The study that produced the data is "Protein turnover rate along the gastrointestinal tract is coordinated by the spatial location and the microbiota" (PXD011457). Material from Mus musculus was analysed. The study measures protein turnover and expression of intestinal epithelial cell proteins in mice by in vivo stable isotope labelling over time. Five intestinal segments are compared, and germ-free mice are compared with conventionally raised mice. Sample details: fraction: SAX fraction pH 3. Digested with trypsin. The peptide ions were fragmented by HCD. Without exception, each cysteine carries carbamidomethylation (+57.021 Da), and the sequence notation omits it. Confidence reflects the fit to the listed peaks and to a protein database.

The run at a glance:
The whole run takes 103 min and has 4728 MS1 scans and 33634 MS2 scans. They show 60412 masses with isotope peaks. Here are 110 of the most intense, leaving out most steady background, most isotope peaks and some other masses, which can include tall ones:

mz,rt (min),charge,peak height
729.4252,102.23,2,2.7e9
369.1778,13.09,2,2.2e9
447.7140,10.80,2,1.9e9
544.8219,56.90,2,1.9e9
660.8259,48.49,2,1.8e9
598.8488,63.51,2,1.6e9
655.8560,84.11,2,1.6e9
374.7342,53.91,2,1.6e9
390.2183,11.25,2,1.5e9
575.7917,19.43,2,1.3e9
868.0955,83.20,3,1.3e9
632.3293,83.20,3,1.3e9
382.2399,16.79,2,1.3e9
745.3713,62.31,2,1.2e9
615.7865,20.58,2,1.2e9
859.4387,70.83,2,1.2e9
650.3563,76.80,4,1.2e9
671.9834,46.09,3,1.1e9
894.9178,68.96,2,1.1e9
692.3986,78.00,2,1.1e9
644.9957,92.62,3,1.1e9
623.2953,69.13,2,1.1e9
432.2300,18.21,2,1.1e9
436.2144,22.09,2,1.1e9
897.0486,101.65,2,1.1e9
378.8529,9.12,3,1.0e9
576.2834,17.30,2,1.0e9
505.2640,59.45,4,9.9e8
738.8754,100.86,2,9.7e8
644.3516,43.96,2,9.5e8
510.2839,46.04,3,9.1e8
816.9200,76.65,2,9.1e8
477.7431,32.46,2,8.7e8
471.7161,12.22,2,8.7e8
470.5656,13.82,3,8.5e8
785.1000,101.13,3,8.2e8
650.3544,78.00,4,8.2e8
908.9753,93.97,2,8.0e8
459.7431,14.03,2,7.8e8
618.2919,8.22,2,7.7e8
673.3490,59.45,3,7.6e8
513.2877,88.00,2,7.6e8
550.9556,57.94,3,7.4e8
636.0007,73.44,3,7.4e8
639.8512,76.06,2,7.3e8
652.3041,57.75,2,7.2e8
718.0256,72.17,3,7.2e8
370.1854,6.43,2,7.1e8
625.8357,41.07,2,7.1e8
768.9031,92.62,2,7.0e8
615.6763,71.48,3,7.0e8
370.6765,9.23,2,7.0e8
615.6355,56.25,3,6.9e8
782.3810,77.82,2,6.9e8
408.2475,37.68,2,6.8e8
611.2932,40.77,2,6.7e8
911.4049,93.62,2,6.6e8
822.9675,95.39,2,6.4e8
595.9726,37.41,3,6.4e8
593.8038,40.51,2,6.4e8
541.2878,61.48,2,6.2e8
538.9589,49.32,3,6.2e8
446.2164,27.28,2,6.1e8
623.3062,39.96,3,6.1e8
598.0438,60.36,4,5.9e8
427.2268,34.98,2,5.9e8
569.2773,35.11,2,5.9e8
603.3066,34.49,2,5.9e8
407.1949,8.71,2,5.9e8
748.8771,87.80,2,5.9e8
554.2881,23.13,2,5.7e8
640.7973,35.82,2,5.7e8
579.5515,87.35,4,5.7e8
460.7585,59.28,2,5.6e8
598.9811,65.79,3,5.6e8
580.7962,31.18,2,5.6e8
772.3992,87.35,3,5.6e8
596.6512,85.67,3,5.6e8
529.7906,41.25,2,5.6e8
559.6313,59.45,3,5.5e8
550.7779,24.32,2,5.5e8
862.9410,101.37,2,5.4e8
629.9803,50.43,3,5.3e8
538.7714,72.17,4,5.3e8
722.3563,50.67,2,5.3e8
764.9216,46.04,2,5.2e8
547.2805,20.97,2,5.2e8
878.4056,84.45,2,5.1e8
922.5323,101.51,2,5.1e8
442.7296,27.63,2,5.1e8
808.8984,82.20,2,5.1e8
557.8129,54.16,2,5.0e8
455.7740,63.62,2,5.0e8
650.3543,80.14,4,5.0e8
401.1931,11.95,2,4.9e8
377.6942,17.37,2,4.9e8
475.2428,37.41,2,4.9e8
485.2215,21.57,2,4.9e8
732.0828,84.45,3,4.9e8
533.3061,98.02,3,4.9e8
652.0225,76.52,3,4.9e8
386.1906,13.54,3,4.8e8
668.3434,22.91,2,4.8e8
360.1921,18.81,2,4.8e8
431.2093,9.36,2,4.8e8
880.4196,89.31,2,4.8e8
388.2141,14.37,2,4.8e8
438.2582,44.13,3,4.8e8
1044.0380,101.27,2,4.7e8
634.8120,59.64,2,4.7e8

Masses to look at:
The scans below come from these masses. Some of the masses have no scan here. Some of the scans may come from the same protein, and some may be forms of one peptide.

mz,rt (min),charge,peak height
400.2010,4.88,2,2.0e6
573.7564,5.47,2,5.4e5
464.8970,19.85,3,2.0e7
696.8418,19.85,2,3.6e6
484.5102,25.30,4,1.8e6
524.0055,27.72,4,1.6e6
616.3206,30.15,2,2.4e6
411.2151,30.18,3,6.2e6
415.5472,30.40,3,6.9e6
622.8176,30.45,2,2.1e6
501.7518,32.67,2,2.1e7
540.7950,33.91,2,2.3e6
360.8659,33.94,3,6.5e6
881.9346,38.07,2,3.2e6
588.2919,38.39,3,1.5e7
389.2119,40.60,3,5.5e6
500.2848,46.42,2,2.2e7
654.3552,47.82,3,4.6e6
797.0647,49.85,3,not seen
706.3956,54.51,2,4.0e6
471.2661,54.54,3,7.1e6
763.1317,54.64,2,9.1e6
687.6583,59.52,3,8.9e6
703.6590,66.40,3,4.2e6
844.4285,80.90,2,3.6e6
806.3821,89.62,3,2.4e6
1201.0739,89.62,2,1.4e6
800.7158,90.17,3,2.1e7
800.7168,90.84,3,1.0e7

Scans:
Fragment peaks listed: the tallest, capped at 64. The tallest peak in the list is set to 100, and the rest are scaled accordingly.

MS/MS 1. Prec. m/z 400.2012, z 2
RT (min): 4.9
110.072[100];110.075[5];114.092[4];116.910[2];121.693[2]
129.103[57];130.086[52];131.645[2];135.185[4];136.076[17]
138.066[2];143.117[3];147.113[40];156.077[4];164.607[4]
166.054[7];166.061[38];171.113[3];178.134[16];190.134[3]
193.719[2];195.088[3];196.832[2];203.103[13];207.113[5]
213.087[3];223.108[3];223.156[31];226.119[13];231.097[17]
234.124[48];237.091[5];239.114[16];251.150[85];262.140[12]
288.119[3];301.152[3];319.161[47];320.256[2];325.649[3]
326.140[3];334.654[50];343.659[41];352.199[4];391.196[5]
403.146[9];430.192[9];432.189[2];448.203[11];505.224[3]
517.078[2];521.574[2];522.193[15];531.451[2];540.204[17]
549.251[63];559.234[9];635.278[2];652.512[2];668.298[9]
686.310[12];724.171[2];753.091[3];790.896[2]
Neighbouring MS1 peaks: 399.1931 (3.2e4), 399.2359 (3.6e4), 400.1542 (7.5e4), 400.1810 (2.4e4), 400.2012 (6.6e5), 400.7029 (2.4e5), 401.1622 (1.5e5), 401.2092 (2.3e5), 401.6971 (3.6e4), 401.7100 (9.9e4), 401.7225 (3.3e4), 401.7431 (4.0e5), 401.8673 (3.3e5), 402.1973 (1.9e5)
Annotation: 147.11 [y1], 262.14 [y2], 319.16 [y3], 448.20 [y4], 549.25 [y5], 686.31 [y6], 343.66 [y6^2], 251.15 [b2], 352.20 [b3], 129.10 [y1-H2O], 130.09 [y1-NH3], 301.15 [y3-H2O], 430.19 [y4-H2O], 668.30 [y6-H2O], 334.65 [y6-H2O^2], 635.28 [b6-H2O], 223.16 [a2], 391.20 [precursor-H2O^2], 203.10 [TE-CO internal], 213.09 [TE-H2O internal], 231.10 [TE internal], 239.11 [HT internal], 288.12 [TEG internal], 403.15 [TEGD internal], 110.07 [immonium H]
Leading candidate: LHTEGDK
Probability correct: 99%
Protein: Complement component 1 Q subcomponent-binding protein, mitochondrial (C1qbp, O35658)

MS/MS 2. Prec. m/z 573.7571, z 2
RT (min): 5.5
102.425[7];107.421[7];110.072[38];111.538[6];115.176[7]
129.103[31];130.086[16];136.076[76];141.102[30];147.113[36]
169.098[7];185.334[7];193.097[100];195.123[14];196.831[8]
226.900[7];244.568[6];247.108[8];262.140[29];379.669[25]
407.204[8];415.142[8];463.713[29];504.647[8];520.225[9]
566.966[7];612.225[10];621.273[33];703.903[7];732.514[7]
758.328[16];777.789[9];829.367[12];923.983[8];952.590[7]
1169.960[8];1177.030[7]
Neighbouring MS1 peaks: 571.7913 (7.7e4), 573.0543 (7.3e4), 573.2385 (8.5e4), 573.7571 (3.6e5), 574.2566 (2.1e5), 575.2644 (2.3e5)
Annotation: 147.11 [y1], 262.14 [y2], 520.23 [y4], 621.27 [y5], 758.33 [y6], 379.67 [y6^2], 829.37 [y7], 463.71 [y8^2], 129.10 [y1-H2O], 130.09 [y1-NH3], 193.10 [a2], 141.10 [PA-CO internal], 169.10 [PA internal], 407.20 [PAHT internal], 110.07 [immonium H], 136.08 [immonium Y]
Leading candidate: GYPAHTEEDK
Probability correct: 99%
Protein: Regulator of microtubule dynamics protein 1 (Rmdn1, Q9DCV4)

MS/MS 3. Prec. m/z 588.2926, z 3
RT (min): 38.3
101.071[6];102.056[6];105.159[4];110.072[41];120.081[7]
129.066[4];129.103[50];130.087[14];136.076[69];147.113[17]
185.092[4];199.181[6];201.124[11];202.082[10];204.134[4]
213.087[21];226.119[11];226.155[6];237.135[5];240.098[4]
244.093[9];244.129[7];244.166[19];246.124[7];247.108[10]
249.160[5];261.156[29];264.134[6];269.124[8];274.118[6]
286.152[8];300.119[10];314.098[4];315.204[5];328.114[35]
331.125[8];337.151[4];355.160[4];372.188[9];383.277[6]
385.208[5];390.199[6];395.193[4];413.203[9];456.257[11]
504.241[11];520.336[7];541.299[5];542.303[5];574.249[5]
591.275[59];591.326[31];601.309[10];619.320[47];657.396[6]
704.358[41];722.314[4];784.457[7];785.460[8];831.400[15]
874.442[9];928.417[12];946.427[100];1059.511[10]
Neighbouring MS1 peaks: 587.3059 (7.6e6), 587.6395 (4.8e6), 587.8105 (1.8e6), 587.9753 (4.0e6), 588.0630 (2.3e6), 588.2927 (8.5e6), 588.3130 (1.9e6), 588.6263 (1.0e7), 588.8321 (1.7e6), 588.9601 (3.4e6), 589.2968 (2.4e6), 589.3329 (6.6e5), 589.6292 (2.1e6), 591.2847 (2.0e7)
Annotation: 147.11 [y1], 261.16 [y2], 390.20 [y3], 504.24 [y4], 591.28 [y5], 704.36 [y6], 286.15 [b2], 456.26 [b4], 619.32 [b5], 831.40 [b7], 946.43 [b8], 1059.51 [b9], 129.10 [y1-H2O], 130.09 [y1-NH3], 244.13 [y2-NH3], 372.19 [y3-H2O], 574.25 [y5-NH3], 269.12 [b2-NH3], 601.31 [b5-H2O], 928.42 [b8-H2O], 102.06 [a1], 591.33 [a5], 185.09 [PD-CO internal], 201.12 [IS internal], 202.08 [SN internal], 213.09 [PD internal], 244.09 [NE internal], 328.11 [PDD internal], 331.13 [SNE internal], 136.08 [immonium Y]
Leading candidate: ERIGYPDDIISNENK
Probability correct: 99%
Protein: Neprilysin (Mme, Q61391)

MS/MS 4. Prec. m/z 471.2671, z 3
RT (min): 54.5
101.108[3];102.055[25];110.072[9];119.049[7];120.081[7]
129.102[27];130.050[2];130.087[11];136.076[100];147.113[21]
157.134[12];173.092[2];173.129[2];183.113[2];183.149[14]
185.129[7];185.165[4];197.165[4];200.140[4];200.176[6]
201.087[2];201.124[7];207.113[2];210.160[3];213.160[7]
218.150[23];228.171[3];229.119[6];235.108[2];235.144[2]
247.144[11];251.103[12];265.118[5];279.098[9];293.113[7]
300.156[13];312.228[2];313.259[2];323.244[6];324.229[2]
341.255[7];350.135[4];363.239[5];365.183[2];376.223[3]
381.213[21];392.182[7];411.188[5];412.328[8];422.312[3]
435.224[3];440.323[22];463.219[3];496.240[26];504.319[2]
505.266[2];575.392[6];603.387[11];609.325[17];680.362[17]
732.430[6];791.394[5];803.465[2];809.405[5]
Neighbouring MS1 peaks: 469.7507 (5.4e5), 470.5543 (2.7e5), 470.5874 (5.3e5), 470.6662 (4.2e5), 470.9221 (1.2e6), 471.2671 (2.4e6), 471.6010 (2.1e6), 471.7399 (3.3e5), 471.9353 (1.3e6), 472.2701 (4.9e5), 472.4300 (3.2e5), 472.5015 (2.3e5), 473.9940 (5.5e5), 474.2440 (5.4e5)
Annotation: 147.11 [y1], 218.15 [y2], 381.21 [y3], 496.24 [y4], 609.33 [y5], 680.36 [y6], 809.41 [y7], 228.17 [b2], 341.26 [b3], 440.32 [b4], 603.39 [b5], 732.43 [b6], 803.47 [b7], 129.10 [y1-H2O], 130.09 [y1-NH3], 200.14 [y2-H2O], 201.12 [y2-NH3], 791.39 [y7-H2O], 210.16 [b2-H2O], 323.24 [b3-H2O], 324.23 [b3-NH3], 422.31 [b4-H2O], 101.11 [a1], 200.18 [a2], 313.26 [a3], 412.33 [a4], 575.39 [a5], 157.13 [AL-CO internal], 173.09 [EA-CO internal], 185.13 [AL internal], 185.17 [VL-CO internal], 201.09 [EA internal], 207.11 [YA-CO internal], 213.16 [VL internal], 229.12 [LD internal], 235.11 [YA internal], 251.10 [DY-CO internal], 265.12 [YE-CO internal], 279.10 [DY internal], 293.11 [YE internal], 300.16 [ALD internal], 312.23 [VLV internal], 350.14 [DYA internal], 376.22 [LVY internal], 392.18 [VYE internal], 463.22 [VYEA internal], 505.27 [LVYE internal], 102.06 [immonium E], 136.08 [immonium Y]
Leading candidate: KVLVYEALDYAK
Probability correct: 99%
Protein: Regulator of microtubule dynamics protein 1 (Rmdn1, Q9DCV4)

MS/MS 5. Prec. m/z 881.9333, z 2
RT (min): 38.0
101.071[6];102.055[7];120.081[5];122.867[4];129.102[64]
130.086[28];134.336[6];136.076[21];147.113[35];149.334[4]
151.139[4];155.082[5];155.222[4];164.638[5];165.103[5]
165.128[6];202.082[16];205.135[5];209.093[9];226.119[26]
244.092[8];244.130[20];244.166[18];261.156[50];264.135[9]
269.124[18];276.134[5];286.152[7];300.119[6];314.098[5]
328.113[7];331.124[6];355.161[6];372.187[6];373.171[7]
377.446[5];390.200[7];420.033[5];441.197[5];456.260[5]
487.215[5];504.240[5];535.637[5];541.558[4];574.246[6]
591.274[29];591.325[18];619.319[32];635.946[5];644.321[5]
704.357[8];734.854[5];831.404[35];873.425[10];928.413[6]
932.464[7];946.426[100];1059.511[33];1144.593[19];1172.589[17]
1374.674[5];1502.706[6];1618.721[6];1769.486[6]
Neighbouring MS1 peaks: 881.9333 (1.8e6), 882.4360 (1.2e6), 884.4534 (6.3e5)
Same neutral mass as scan 3, at another charge and at about the same time. Recurring here: scan 3's b8, b9, y1, y2, y3, y4, y5 and y6.
Annotation: 147.11 [y1], 261.16 [y2], 390.20 [y3], 504.24 [y4], 591.27 [y5], 704.36 [y6], 932.46 [y8], 286.15 [b2], 456.26 [b4], 619.32 [b5], 831.40 [b7], 946.43 [b8], 1059.51 [b9], 1172.59 [b10], 1502.71 [b13], 129.10 [y1-H2O], 130.09 [y1-NH3], 244.13 [y2-NH3], 372.19 [y3-H2O], 373.17 [y3-NH3], 487.22 [y4-NH3], 574.25 [y5-NH3], 269.12 [b2-NH3], 928.41 [b8-H2O], 102.06 [a1], 591.33 [a5], 1144.59 [a10], 873.43 [precursor-NH3^2], 202.08 [SN internal], 244.09 [NE internal], 328.11 [PDD internal], 331.12 [SNE internal], 441.20 [PDDI internal], 136.08 [immonium Y]
Leading candidate: ERIGYPDDIISNENK
Probability correct: 99%
Protein: Neprilysin (Mme, Q61391)

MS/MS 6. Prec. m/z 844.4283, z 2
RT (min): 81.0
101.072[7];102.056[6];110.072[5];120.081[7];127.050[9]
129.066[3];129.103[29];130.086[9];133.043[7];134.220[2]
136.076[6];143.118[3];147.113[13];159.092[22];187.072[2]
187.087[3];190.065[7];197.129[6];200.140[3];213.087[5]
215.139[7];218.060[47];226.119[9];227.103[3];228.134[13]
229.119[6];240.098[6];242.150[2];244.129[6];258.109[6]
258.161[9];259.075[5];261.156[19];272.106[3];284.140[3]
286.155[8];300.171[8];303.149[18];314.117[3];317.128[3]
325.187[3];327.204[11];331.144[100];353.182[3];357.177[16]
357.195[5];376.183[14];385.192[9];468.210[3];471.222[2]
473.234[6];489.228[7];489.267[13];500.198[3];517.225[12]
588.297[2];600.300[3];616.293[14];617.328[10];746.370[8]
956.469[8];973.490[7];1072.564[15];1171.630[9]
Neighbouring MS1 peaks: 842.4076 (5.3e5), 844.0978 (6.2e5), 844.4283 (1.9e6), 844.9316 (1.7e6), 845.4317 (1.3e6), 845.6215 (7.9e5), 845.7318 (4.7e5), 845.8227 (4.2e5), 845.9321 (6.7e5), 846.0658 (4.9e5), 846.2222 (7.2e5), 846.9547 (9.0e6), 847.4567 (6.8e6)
Annotation: 147.11 [y1], 261.16 [y2], 376.18 [y3], 489.27 [y4], 617.33 [y5], 746.37 [y6], 973.49 [y8], 1072.56 [y9], 1171.63 [y10], 218.06 [b2], 331.14 [b3], 517.23 [b4], 616.29 [b5], 129.10 [y1-H2O], 130.09 [y1-NH3], 244.13 [y2-NH3], 600.30 [y5-NH3], 956.47 [y8-NH3], 133.04 [a1], 190.07 [a2], 303.15 [a3], 489.23 [a4], 588.30 [a5], 200.14 [VQ-CO internal], 228.13 [VQ internal], 229.12 [VE internal], 240.10 [EQ-H2O internal], 242.15 [QI internal], 258.11 [EQ internal], 258.16 [WV-CO internal], 286.16 [WV internal], 300.17 [LW internal], 327.20 [VVQ internal], 357.18 [QVE internal], 357.20 [GLW internal], 471.22 [QIDN internal], 101.07 [immonium Q], 102.06 [immonium E], 159.09 [immonium W]
Leading candidate: CGLWVVQVEQIDNK
Probability correct: 99%
Protein: Protein mono-ADP-ribosyltransferase PARP9 (Parp9, Q8CAS9)

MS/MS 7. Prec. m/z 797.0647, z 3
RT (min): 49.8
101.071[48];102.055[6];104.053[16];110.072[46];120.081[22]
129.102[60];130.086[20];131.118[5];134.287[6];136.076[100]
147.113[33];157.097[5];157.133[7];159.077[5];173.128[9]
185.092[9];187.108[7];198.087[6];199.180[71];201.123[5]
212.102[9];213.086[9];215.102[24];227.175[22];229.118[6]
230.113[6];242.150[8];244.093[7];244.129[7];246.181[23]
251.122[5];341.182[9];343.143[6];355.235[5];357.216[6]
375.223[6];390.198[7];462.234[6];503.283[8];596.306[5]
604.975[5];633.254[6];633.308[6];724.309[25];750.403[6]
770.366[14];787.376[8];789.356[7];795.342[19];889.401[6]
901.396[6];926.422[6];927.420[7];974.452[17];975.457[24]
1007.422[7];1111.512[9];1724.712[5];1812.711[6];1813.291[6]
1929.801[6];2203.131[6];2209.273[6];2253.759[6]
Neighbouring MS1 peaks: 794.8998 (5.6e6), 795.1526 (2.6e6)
Annotation: 147.11 [y1], 246.18 [y2], 375.22 [y3], 633.31 [y5], 770.37 [y6], 974.45 [y8], 1111.51 [y9], 889.40 [y15^2], 227.18 [b2], 355.24 [b3], 129.10 [y1-H2O], 130.09 [y1-NH3], 357.22 [y3-H2O], 199.18 [a2], 157.10 [GV internal], 159.08 [TG internal], 173.13 [SL-CO internal], 187.11 [VS internal], 201.12 [SL internal], 212.10 [QT-H2O internal], 229.12 [EV internal], 230.11 [QT internal], 242.15 [LQ internal], 244.13 [GVS internal], 101.07 [immonium Q], 102.06 [immonium E], 110.07 [immonium H], 120.08 [immonium F], 136.08 [immonium Y]
Leading candidate: LLQTGVSLYN(deam)TSHGFHEEEVK
Probability correct: 80%
Other possibilities: LLQTGVSLYNTSHGFHEEEVK as its M+1 isotope (10%)
Deamidation and a 13C precursor both add about 1 Da.
Protein: Ethylmalonyl-CoA decarboxylase (Echdc1, Q9D9V3)

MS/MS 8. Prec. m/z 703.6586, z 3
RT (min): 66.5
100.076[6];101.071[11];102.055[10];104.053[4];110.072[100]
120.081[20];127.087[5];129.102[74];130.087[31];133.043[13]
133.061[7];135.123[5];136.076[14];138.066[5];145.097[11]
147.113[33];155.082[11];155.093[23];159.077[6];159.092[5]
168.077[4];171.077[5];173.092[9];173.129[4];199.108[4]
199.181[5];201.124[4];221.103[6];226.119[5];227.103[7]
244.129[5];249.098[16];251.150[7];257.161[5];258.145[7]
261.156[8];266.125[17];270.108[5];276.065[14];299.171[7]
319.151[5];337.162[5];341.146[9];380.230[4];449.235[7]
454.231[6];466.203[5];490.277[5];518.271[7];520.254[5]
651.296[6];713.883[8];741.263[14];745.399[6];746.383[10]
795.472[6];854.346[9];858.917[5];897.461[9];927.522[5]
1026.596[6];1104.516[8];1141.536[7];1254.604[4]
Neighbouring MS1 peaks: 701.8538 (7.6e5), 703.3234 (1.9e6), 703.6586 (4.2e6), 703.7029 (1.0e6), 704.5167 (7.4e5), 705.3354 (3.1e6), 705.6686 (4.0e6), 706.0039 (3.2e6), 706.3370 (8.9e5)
Annotation: 147.11 [y1], 897.46 [y7], 449.24 [y7^2], 1141.54 [y9], 266.13 [b2], 337.16 [b3], 466.20 [b4], 741.26 [b6], 854.35 [b7], 129.10 [y1-H2O], 130.09 [y1-NH3], 257.16 [y2-H2O], 258.15 [y2-NH3], 173.09 [y3-NH3^2], 249.10 [b2-NH3], 319.15 [b3-H2O], 276.07 [CD internal], 101.07 [immonium Q], 102.06 [immonium E], 104.05 [immonium M], 110.07 [immonium H], 120.08 [immonium F], 133.04 [immonium C(cam)]
Leading candidate: HQAECDLLEDMRTFSQK as its M+1 isotope
Probability correct: 99%
Protein: F-BAR and double SH3 domains protein 2 (Fchsd2, Q3USJ8)

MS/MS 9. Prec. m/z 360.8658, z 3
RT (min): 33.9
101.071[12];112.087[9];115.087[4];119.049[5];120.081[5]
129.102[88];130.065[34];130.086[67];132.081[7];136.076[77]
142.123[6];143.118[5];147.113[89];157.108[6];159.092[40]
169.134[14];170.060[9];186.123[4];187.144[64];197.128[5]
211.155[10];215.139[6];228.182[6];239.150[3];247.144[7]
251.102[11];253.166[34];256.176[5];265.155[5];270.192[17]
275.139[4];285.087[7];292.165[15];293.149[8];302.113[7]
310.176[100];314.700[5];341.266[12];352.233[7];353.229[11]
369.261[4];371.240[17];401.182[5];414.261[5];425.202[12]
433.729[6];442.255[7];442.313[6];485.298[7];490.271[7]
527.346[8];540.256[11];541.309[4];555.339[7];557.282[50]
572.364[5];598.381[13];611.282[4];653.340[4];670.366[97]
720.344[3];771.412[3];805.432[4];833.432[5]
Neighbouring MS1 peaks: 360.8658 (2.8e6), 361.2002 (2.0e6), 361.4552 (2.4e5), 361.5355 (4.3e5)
Annotation: 147.11 [y1], 310.18 [y2], 425.20 [y3], 611.28 [y4], 433.73 [y6^2], 490.27 [y7^2], 215.14 [b2], 371.24 [b3], 186.12 [b3^2], 771.41 [b6], 129.10 [y1-H2O], 130.09 [y1-NH3], 292.17 [y2-H2O], 293.15 [y2-NH3], 197.13 [b2-H2O], 353.23 [b3-H2O], 187.14 [a2], 228.18 [RV-CO internal], 256.18 [RV internal], 270.19 [LR internal], 302.11 [WD internal], 369.26 [LRV internal], 401.18 [VWD internal], 442.26 [RVW internal], 555.34 [LRVW internal], 557.28 [RVWD internal], 112.09 [immonium R-NH3], 136.08 [immonium Y], 159.09 [immonium W]
Leading candidate: TLRVWDYK
Probability correct: 99%
Protein: Platelet-activating factor acetylhydrolase IB subunit beta (Pafah1b1, P63005)

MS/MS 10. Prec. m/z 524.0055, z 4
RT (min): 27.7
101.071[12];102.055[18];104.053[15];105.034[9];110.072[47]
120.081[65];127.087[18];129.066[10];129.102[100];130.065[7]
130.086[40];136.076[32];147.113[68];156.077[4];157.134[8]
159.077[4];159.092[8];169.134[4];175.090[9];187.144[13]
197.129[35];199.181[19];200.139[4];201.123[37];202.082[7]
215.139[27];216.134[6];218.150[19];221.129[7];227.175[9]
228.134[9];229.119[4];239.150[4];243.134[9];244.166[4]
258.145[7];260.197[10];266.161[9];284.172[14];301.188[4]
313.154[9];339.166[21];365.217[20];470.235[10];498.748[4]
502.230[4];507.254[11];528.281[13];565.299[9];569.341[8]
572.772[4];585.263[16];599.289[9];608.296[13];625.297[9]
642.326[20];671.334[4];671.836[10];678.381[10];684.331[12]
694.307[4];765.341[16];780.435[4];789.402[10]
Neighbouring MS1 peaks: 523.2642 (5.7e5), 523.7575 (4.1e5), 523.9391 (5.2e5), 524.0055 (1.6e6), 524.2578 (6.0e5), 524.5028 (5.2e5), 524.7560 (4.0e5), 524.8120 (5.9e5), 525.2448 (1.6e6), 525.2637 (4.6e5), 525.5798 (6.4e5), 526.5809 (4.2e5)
Annotation: 147.11 [y1], 284.17 [y2], 470.24 [y4], 585.26 [y5], 684.33 [y6], 507.25 [y9^2], 572.77 [y10^2], 608.30 [y11^2], 694.31 [b6], 765.34 [b7], 129.10 [y1-H2O], 130.09 [y1-NH3], 266.16 [y2-H2O], 599.29 [y11-H2O^2], 216.13 [a2], 102.06 [immonium E], 104.05 [immonium M], 110.07 [immonium H], 120.08 [immonium F]
Leading candidate: DKFTDSAIAMNSKVN(deam)GEHK
Probability correct: 98%
Protein: Ataxin-2-like protein (Atxn2l, Q7TQH0)

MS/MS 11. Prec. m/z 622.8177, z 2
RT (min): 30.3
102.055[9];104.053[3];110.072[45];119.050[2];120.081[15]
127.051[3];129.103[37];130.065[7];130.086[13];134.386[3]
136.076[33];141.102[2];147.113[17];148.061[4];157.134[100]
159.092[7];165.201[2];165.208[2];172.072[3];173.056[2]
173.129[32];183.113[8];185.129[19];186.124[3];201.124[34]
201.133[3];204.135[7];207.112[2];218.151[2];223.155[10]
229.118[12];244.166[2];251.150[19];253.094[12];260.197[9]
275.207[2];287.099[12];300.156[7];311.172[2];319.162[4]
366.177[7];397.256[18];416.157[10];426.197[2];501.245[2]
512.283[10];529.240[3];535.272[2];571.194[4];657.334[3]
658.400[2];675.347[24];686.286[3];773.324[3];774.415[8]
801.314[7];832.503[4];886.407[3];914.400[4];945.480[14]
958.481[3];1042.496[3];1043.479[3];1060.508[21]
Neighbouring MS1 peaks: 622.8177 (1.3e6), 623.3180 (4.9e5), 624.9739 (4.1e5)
Annotation: 147.11 [y1], 260.20 [y2], 397.26 [y3], 512.28 [y4], 675.35 [y5], 774.42 [y6], 945.48 [y8], 1060.51 [y9], 185.13 [b2], 300.16 [b3], 129.10 [y1-H2O], 130.09 [y1-NH3], 657.33 [y5-H2O], 1042.50 [y9-H2O], 1043.48 [y9-NH3], 157.13 [a2], 172.07 [GN internal], 173.06 [DG internal], 201.12 [LD-CO internal], 223.16 [HL-CO internal], 229.12 [LD internal], 251.15 [HL internal], 253.09 [DH internal], 287.10 [DGN internal], 366.18 [DHL internal], 416.16 [YDH internal], 529.24 [YDHL internal], 110.07 [immonium H], 136.08 [immonium Y]
Leading candidate: ALDGNVYDHLK
Probability correct: 99%
Protein: F-BAR and double SH3 domains protein 2 (Fchsd2, Q3USJ8)

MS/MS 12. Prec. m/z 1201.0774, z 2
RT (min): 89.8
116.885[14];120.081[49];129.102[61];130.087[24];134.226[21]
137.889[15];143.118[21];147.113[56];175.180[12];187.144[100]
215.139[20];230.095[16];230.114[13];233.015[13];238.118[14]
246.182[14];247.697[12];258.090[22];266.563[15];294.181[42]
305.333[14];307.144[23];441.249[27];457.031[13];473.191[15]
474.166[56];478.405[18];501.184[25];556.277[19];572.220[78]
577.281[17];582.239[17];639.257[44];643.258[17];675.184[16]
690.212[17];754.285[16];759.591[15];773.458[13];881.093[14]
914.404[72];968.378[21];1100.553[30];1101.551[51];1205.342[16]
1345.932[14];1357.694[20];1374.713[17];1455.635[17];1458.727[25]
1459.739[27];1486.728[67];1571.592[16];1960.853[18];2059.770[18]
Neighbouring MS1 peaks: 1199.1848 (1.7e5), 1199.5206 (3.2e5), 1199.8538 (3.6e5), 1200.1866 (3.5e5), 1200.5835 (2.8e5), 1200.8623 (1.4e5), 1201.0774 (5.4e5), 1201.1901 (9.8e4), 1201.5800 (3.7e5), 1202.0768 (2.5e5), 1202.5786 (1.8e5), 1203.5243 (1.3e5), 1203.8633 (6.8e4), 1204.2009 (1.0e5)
Annotation: 147.11 [y1], 294.18 [y2], 441.25 [y3], 556.28 [y4], 914.40 [y7], 230.11 [b3], 1100.55 [b10], 1357.69 [b13], 1486.73 [b14], 129.10 [y1-H2O], 130.09 [y1-NH3], 474.17 [PCTD internal], 120.08 [immonium F], 1101.55 [b10 iso1]
Leading candidate: SAARLIQNMDASVEPCTDFFK as its M+1 isotope
Probability correct: 90%
Protein: Neprilysin (Mme, Q61391)

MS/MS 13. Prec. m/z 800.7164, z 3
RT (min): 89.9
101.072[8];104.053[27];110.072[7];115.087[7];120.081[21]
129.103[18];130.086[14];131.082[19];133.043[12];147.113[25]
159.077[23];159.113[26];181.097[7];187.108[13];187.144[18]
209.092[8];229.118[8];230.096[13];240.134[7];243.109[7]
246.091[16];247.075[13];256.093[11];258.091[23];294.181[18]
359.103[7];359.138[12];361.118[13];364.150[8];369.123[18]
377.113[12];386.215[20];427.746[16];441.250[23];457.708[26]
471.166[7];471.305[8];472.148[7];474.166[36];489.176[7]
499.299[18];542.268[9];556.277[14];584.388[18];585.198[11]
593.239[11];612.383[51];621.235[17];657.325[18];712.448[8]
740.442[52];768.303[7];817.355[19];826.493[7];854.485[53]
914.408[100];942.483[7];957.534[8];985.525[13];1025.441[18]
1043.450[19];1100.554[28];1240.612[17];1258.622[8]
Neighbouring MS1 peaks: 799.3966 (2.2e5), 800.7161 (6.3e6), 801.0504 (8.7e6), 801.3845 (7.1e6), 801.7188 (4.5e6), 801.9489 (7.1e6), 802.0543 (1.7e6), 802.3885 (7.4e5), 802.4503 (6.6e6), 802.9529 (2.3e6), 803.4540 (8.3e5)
Annotation: 147.11 [y1], 294.18 [y2], 441.25 [y3], 556.28 [y4], 657.33 [y5], 817.36 [y6], 914.41 [y7], 457.71 [y7^2], 1043.45 [y8], 159.08 [b2], 386.22 [b4], 499.30 [b5], 612.38 [b6], 740.44 [b7], 854.49 [b8], 427.75 [b8^2], 985.53 [b9], 1100.55 [b10], 1258.62 [b12], 129.10 [y1-H2O], 130.09 [y1-NH3], 1025.44 [y8-H2O], 542.27 [b10-NH3^2], 1240.61 [b12-H2O], 131.08 [a2], 471.31 [a5], 584.39 [a6], 712.45 [a7], 826.49 [a8], 957.53 [a9], 159.11 [SV-CO internal], 187.11 [SV internal], 229.12 [VE internal], 230.10 [PC-CO internal], 243.11 [QN internal], 246.09 [NM internal], 247.08 [MD internal], 258.09 [PC internal], 359.10 [CTD-H2O internal], 359.14 [PCT internal], 361.12 [NMD internal], 364.15 [TDF internal], 377.11 [CTD internal], 474.17 [PCTD internal], 489.18 [QNMD internal], 621.24 [PCTDF internal], 768.30 [PCTDFF internal], 101.07 [immonium Q], 104.05 [immonium M], 120.08 [immonium F], 133.04 [immonium C(cam)]
Leading candidate: SAARLIQNMDASVEPCTDFFK
Probability correct: 99%
Protein: Neprilysin (Mme, Q61391)

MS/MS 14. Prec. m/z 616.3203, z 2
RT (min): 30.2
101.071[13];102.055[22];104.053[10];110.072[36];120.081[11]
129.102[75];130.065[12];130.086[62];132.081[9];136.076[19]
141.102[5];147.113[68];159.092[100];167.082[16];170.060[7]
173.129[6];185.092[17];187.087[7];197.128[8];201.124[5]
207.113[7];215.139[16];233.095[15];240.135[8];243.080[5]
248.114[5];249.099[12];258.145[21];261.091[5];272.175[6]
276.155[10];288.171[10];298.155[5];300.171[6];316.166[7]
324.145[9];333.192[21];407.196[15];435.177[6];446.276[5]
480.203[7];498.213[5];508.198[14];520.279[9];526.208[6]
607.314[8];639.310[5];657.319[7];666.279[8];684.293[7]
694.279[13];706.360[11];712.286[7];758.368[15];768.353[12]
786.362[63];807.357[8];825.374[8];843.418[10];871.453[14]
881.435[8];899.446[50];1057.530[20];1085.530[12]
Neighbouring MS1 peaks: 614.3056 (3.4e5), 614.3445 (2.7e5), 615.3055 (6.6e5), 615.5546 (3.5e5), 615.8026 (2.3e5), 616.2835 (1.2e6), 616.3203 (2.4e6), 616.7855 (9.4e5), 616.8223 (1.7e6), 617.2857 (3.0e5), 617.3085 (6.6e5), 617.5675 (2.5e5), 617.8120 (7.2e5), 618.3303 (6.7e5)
Annotation: 147.11 [y1], 333.19 [y2], 446.28 [y3], 657.32 [b5], 786.36 [b6], 899.45 [b7], 1085.53 [b8], 129.10 [y1-H2O], 130.09 [y1-NH3], 316.17 [y2-NH3], 639.31 [b5-H2O], 768.35 [b6-H2O], 881.44 [b7-H2O], 102.06 [a1], 215.14 [a2], 758.37 [a6], 871.45 [a7], 1057.53 [a8], 607.31 [precursor-H2O^2], 272.18 [LW-CO internal], 300.17 [LW internal], 159.09 [immonium W]
Leading candidate: ELEREELWK
Probability correct: 99%
Protein: Serine/threonine-protein phosphatase 2A 56 kDa regulatory subunit alpha isoform (Ppp2r5a, Q6PD03)
Likely also present: EMQHWIMEK/2 at m/z 616.28, with 261.09 [b2], 276.16 [y2], 407.20 [y3], 520.28 [y4], 526.21 [b4], 706.36 [y5], 712.29 [b5], 825.37 [b6], 843.42 [y6]

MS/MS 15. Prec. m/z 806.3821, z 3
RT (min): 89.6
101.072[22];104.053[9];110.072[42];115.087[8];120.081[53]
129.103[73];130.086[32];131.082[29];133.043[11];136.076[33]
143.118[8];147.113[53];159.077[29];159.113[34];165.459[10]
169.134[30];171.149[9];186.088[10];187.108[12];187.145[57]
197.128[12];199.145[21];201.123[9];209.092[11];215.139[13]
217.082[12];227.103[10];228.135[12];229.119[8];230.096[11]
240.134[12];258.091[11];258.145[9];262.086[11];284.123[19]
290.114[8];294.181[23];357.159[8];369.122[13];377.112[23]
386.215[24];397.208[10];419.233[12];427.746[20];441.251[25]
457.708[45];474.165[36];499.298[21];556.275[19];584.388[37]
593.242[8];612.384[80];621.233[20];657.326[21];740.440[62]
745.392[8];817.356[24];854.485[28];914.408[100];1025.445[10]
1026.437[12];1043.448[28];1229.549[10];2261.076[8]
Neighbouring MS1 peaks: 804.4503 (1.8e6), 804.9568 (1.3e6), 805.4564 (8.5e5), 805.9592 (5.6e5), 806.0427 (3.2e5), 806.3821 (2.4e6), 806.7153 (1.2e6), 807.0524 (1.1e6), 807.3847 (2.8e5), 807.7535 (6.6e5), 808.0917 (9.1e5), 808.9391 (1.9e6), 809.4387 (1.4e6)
Annotation: 147.11 [y1], 294.18 [y2], 441.25 [y3], 556.28 [y4], 657.33 [y5], 817.36 [y6], 914.41 [y7], 457.71 [y7^2], 1043.45 [y8], 1229.55 [y10], 159.08 [b2], 386.22 [b4], 499.30 [b5], 612.38 [b6], 740.44 [b7], 854.49 [b8], 427.75 [b8^2], 129.10 [y1-H2O], 130.09 [y1-NH3], 1025.45 [y8-H2O], 419.23 [b8-NH3^2], 131.08 [a2], 584.39 [a6], 159.11 [SV-CO internal], 187.11 [SV internal], 201.12 [VE-CO internal], 209.09 [EP-H2O internal], 217.08 [TD internal], 227.10 [EP internal], 229.12 [VE internal], 230.10 [PC-CO internal], 240.13 [ASV-H2O internal], 258.09 [PC internal], 258.15 [ASV internal], 262.09 [NM(ox) internal], 377.11 [NM(ox)D internal], 474.17 [PCTD internal], 621.23 [PCTDF internal], 101.07 [immonium Q], 104.05 [immonium M], 120.08 [immonium F], 133.04 [immonium C(cam)]
Leading candidate: SAARLIQNM(ox)DASVEPCTDFFK as its M+1 isotope
Probability correct: 99%
Protein: Neprilysin (Mme, Q61391)

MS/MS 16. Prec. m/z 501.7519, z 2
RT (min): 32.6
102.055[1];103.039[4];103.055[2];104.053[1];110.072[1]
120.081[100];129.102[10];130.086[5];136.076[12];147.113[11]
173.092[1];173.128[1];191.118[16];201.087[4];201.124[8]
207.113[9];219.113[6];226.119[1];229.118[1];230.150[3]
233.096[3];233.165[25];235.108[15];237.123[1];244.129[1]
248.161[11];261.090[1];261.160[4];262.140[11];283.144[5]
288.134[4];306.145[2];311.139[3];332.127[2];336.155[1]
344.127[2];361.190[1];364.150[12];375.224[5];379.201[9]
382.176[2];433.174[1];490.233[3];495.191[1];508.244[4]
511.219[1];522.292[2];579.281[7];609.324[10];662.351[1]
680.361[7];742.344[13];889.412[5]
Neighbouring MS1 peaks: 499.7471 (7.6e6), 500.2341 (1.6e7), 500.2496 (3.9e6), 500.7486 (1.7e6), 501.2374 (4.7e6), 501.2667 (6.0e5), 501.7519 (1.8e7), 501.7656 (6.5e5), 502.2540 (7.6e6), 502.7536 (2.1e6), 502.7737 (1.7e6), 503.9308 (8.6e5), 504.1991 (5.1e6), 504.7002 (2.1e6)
Annotation: 147.11 [y1], 248.16 [y2], 379.20 [y3], 508.24 [y4], 579.28 [y5], 742.34 [y6], 889.41 [y7], 261.16 [b2], 129.10 [y1-H2O], 130.09 [y1-NH3], 230.15 [y2-H2O], 361.19 [y3-H2O], 490.23 [y4-H2O], 233.17 [a2], 173.09 [AE-CO internal], 201.09 [AE internal], 207.11 [YA-CO internal], 233.10 [MT internal], 235.11 [YA internal], 261.09 [EM internal], 283.14 [FY-CO internal], 311.14 [FY internal], 332.13 [AEM internal], 364.15 [YAE internal], 382.18 [FYA internal], 433.17 [AEMT internal], 495.19 [YAEM internal], 511.22 [FYAE internal], 102.06 [immonium E], 104.05 [immonium M], 120.08 [immonium F], 136.08 [immonium Y]
Leading candidate: IFYAEMTK
Probability correct: 99%
Protein: Protein mono-ADP-ribosyltransferase PARP9 (Parp9, Q8CAS9)

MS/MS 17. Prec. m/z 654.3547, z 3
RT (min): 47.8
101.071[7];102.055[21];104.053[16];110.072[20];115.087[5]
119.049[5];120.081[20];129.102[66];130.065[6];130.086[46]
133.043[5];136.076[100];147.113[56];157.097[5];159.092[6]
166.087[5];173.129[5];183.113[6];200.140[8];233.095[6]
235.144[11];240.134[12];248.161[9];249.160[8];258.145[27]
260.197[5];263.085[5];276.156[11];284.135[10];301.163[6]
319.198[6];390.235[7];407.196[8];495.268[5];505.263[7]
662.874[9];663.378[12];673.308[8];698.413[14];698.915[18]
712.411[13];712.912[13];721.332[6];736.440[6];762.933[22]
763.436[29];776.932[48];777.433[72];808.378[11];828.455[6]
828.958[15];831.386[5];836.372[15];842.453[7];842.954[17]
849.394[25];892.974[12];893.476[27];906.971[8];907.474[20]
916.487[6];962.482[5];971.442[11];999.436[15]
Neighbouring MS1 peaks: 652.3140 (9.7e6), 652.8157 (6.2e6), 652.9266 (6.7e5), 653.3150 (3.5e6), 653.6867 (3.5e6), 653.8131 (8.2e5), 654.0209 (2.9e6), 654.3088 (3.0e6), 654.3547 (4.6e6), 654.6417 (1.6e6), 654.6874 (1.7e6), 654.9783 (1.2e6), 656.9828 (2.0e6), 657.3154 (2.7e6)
Annotation: 147.11 [y1], 276.16 [y2], 407.20 [y3], 301.16 [b3], 662.87 [b13^2], 712.41 [b14^2], 776.93 [b15^2], 842.45 [b16^2], 906.97 [b17^2], 129.10 [y1-H2O], 130.09 [y1-NH3], 258.15 [y2-H2O], 284.14 [b3-NH3], 101.07 [immonium Q], 102.06 [immonium E], 104.05 [immonium M], 663.38 [b13^2 iso1], 712.91 [b14^2 iso1], 777.43 [b15^2 iso1], 842.95 [b16^2 iso1], 907.47 [b17^2 iso1]
Leading candidate: SGRVAQSILRQAGVEMEK as its M+2 isotope
Probability correct: 90%
Protein: Protein mono-ADP-ribosyltransferase PARP9 (Parp9, Q8CAS9)

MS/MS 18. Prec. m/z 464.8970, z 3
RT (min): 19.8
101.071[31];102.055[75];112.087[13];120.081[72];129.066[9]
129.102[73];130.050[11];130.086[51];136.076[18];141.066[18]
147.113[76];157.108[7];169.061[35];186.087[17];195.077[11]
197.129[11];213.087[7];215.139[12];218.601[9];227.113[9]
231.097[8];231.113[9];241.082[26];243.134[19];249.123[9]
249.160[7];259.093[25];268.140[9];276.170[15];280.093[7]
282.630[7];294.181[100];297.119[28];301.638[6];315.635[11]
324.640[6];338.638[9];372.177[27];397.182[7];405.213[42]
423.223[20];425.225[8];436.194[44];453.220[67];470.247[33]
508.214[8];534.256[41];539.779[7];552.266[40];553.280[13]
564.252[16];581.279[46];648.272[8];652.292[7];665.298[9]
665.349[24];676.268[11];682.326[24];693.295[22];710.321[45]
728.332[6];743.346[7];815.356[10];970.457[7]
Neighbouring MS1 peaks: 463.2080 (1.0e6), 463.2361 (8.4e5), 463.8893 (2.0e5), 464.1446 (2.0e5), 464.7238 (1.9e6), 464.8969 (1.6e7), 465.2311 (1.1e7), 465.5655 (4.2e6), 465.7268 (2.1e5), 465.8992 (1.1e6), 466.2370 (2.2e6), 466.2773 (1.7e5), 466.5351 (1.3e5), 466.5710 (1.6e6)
Annotation: 147.11 [y1], 294.18 [y2], 423.22 [y3], 552.27 [y4], 665.35 [y5], 539.78 [y8^2], 728.33 [b6], 970.46 [b8], 129.10 [y1-H2O], 130.09 [y1-NH3], 276.17 [y2-H2O], 405.21 [y3-H2O], 534.26 [y4-H2O], 169.06 [b2-H2O], 297.12 [b3-H2O], 453.22 [b4-H2O], 227.11 [b4-H2O^2], 581.28 [b5-H2O], 710.32 [b6-H2O], 102.06 [a1], 186.09 [GQ internal], 215.14 [EL-CO internal], 231.10 [EE-CO internal], 241.08 [EE-H2O internal], 243.13 [EL internal], 259.09 [EE internal], 372.18 [ELE internal], 470.25 [GQRQ internal], 101.07 [immonium Q], 112.09 [immonium R-NH3], 120.08 [immonium F]
Leading candidate: EGQRQELEEFK
Probability correct: 99%
Protein: Protein PET100 homolog, mitochondrial (Pet100, P0DJE0)

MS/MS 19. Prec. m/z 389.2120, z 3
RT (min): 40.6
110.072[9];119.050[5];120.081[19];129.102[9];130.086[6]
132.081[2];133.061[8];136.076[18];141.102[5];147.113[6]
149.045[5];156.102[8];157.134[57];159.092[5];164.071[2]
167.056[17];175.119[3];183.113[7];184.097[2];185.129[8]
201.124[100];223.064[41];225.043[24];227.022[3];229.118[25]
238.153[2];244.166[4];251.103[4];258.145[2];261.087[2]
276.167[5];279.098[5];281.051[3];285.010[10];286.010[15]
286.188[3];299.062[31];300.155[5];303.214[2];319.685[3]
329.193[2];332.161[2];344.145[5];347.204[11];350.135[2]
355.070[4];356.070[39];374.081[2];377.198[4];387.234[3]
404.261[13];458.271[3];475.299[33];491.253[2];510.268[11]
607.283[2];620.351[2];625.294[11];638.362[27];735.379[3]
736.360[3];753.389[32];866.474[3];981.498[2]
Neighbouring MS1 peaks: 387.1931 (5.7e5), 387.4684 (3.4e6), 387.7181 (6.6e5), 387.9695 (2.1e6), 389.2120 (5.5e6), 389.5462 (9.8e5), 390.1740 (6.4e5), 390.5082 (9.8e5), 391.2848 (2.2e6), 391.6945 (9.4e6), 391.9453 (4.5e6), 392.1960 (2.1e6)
Annotation: 175.12 [y1], 347.20 [y3], 475.30 [y4], 238.15 [y4^2], 638.36 [y5], 319.69 [y5^2], 866.47 [y7], 229.12 [b2], 300.16 [b3], 329.19 [y3-H2O], 458.27 [y4-NH3], 620.35 [y5-H2O], 201.12 [a2], 136.08 [immonium Y]
Leading candidate: LDAEVYKTAR
Probability correct: 99%
Protein: Potassium/sodium hyperpolarization-activated cyclic nucleotide-gated channel 3 (Hcn3, O88705)

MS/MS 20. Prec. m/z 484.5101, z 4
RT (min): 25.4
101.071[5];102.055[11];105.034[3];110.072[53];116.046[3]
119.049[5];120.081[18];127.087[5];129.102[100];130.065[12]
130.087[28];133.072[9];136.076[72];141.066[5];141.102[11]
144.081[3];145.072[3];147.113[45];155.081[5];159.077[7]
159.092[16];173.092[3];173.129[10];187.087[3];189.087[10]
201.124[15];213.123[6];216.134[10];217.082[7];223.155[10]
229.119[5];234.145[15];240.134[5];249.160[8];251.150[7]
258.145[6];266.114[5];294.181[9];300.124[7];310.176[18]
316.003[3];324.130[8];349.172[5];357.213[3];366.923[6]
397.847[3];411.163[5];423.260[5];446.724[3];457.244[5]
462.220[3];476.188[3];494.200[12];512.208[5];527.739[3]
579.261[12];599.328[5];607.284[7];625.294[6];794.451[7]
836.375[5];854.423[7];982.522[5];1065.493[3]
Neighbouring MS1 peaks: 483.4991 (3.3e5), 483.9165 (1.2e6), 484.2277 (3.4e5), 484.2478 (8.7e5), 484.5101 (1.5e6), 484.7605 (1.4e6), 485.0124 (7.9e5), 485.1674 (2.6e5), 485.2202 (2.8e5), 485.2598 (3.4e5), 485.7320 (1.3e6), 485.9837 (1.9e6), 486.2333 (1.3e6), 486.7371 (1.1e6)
Annotation: 147.11 [y1], 310.18 [y2], 423.26 [y3], 854.42 [y7], 982.52 [y8], 599.33 [y10^2], 324.13 [b3], 411.16 [b4], 512.21 [b5], 625.29 [b6], 129.10 [y1-H2O], 130.09 [y1-NH3], 494.20 [b5-H2O], 607.28 [b6-H2O], 159.08 [a2], 173.13 [LS-CO internal], 189.09 [ST internal], 201.12 [LS internal], 216.13 [SK internal], 240.13 [KE-H2O internal], 258.15 [KE internal], 102.06 [immonium E], 110.07 [immonium H], 136.08 [immonium Y]
Leading candidate: DAHSTLLSKKETSNLYK
Probability correct: 99%
Protein: Protein NipSnap homolog 1 (Nipsnap1, O55125)

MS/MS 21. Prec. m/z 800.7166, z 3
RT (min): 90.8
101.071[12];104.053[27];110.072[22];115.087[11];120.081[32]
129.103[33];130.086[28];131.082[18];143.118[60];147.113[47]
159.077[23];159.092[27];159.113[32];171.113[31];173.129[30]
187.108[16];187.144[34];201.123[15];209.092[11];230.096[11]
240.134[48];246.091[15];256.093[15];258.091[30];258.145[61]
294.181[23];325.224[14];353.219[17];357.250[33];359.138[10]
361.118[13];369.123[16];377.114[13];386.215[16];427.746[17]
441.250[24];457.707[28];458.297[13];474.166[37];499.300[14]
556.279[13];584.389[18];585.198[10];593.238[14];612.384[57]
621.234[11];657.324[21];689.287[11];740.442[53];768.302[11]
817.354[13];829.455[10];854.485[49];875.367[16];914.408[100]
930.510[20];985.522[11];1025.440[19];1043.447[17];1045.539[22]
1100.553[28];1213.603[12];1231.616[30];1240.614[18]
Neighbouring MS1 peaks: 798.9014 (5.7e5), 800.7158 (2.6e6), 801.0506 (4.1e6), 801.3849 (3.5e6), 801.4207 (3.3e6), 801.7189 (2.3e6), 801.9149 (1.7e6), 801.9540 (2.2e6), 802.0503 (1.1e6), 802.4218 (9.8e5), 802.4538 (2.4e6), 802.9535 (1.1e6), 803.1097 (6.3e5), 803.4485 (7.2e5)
Same precursor as scan 13. The peaks in common include that scan's y2, y3, y4, y5, y6, y7, y7^2 and y8.
Annotation: 147.11 [y1], 294.18 [y2], 441.25 [y3], 556.28 [y4], 657.32 [y5], 817.35 [y6], 914.41 [y7], 457.71 [y7^2], 1043.45 [y8], 159.08 [b2], 386.22 [b4], 499.30 [b5], 612.38 [b6], 740.44 [b7], 854.49 [b8], 427.75 [b8^2], 985.52 [b9], 1100.55 [b10], 129.10 [y1-H2O], 130.09 [y1-NH3], 1025.44 [y8-H2O], 1240.61 [b12-H2O], 131.08 [a2], 584.39 [a6], 159.11 [SV-CO internal], 187.11 [SV internal], 230.10 [PC-CO internal], 246.09 [NM internal], 258.09 [PC internal], 359.14 [PCT internal], 361.12 [NMD internal], 377.11 [CTD internal], 474.17 [PCTD internal], 621.23 [PCTDF internal], 768.30 [PCTDFF internal], 101.07 [immonium Q], 104.05 [immonium M], 120.08 [immonium F]
Leading candidate: SAARLIQNMDASVEPCTDFFK
Probability correct: 99%
Protein: Neprilysin (Mme, Q61391)
Likely also present: GLSIWDTFSHTPLK/2 at m/z 801.42, with 171.11 [b2], 258.15 [b3], 357.25 [y3], 458.30 [y4], 829.46 [y7], 930.51 [y8], 1045.54 [y9], 1231.62 [y10]

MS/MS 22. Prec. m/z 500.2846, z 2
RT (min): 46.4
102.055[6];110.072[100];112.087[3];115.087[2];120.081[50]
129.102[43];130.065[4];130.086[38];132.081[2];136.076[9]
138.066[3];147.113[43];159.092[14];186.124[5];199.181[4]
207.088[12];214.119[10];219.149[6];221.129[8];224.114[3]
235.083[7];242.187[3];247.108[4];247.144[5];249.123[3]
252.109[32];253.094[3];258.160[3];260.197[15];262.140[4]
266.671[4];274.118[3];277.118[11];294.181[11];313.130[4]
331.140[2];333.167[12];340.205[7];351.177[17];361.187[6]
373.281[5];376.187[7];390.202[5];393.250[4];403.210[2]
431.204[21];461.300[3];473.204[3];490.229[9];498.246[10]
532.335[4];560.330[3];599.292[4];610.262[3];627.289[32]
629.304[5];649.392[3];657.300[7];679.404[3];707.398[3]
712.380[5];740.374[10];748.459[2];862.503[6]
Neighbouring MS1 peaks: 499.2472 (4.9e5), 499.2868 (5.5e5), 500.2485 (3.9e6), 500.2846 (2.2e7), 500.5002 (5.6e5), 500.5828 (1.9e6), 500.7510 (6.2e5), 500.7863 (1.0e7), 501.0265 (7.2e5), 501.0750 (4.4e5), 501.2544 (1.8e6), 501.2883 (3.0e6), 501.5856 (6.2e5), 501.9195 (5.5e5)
Annotation: 147.11 [y1], 260.20 [y2], 373.28 [y3], 649.39 [y5], 748.46 [y6], 862.50 [y7], 252.11 [b2], 351.18 [b3], 498.25 [b4], 627.29 [b5], 740.37 [b6], 129.10 [y1-H2O], 130.09 [y1-NH3], 242.19 [y2-H2O], 235.08 [b2-NH3], 333.17 [b3-H2O], 610.26 [b5-NH3], 224.11 [a2], 599.29 [a5], 712.38 [a6], 186.12 [NV-CO internal], 214.12 [NV internal], 219.15 [VF-CO internal], 247.14 [VF internal], 249.12 [FE-CO internal], 277.12 [FE internal], 361.19 [NVF internal], 376.19 [VFE internal], 390.20 [FEI internal], 490.23 [NVFE internal], 102.06 [immonium E], 110.07 [immonium H], 120.08 [immonium F]
Leading candidate: HNVFEILK
Probability correct: 99%
Protein: Protein mono-ADP-ribosyltransferase PARP9 (Parp9, Q8CAS9)

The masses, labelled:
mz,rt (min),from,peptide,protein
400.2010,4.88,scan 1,LHTEGDK,C1qbp
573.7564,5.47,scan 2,GYPAHTEEDK,Rmdn1
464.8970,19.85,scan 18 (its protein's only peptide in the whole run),EGQRQELEEFK,Pet100 (rests on one peptide)
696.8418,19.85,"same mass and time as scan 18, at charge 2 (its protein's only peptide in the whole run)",EGQRQELEEFK,Pet100 (rests on one peptide)
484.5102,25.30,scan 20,DAHSTLLSKKETSNLYK,Nipsnap1
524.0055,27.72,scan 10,DKFTDSAIAMNSKVN(deam)GEHK,Atxn2l
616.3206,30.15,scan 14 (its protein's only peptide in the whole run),ELEREELWK,Ppp2r5a (rests on one peptide)
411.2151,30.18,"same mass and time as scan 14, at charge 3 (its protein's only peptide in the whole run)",ELEREELWK,Ppp2r5a (rests on one peptide)
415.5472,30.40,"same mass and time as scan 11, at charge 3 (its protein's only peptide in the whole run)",ALDGNVYDHLK,Fchsd2 (rests on one peptide)
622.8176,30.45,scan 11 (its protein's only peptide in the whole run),ALDGNVYDHLK,Fchsd2 (rests on one peptide)
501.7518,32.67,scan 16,IFYAEMTK,Parp9
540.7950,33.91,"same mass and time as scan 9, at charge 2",TLRVWDYK,Pafah1b1
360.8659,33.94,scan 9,TLRVWDYK,Pafah1b1
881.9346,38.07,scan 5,ERIGYPDDIISNENK,Mme
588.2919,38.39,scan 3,ERIGYPDDIISNENK,Mme
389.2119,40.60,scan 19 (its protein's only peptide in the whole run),LDAEVYKTAR,Hcn3 (rests on one peptide)
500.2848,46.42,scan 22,HNVFEILK,Parp9
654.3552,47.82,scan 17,SGRVAQSILRQAGVEMEK as its M+2 isotope,Parp9
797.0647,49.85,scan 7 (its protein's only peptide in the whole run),LLQTGVSLYN(deam)TSHGFHEEEVK (uncertain),Echdc1 (rests on one peptide)
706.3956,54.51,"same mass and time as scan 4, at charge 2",KVLVYEALDYAK,Rmdn1
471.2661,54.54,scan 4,KVLVYEALDYAK,Rmdn1
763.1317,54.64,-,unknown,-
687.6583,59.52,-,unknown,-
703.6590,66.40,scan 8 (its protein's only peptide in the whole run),HQAECDLLEDMRTFSQK as its M+1 isotope,Fchsd2 (rests on one peptide)
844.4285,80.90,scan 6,CGLWVVQVEQIDNK,Parp9
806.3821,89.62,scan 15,SAARLIQNM(ox)DASVEPCTDFFK as its M+1 isotope,Mme
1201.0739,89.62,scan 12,SAARLIQNMDASVEPCTDFFK as its M+1 isotope,Mme
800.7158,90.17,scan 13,SAARLIQNMDASVEPCTDFFK,Mme
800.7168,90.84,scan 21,SAARLIQNMDASVEPCTDFFK,Mme

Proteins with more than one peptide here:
- Scans 2 and 4: 2 peptides of Regulator of microtubule dynamics protein 1 (Rmdn1, Q9DCV4). These scans cover residues 135-146 and 283-292 of its 305 residues.
- Scans 3, 5, 12, 13, 15 and 21: 2 peptides of Neprilysin (Mme, Q61391). These scans cover residues 65-85 and 478-492 of its 750 residues.
- Scans 6, 16, 17 and 22: 4 peptides of Protein mono-ADP-ribosyltransferase PARP9 (Parp9, Q8CAS9). These scans cover residues 69-76, 352-369, 483-490 and 671-684 of its 866 residues.
- Scans 8 and 11: 2 peptides of F-BAR and double SH3 domains protein 2 (Fchsd2, Q3USJ8). These scans cover residues 29-45 and 236-246 of its 740 residues.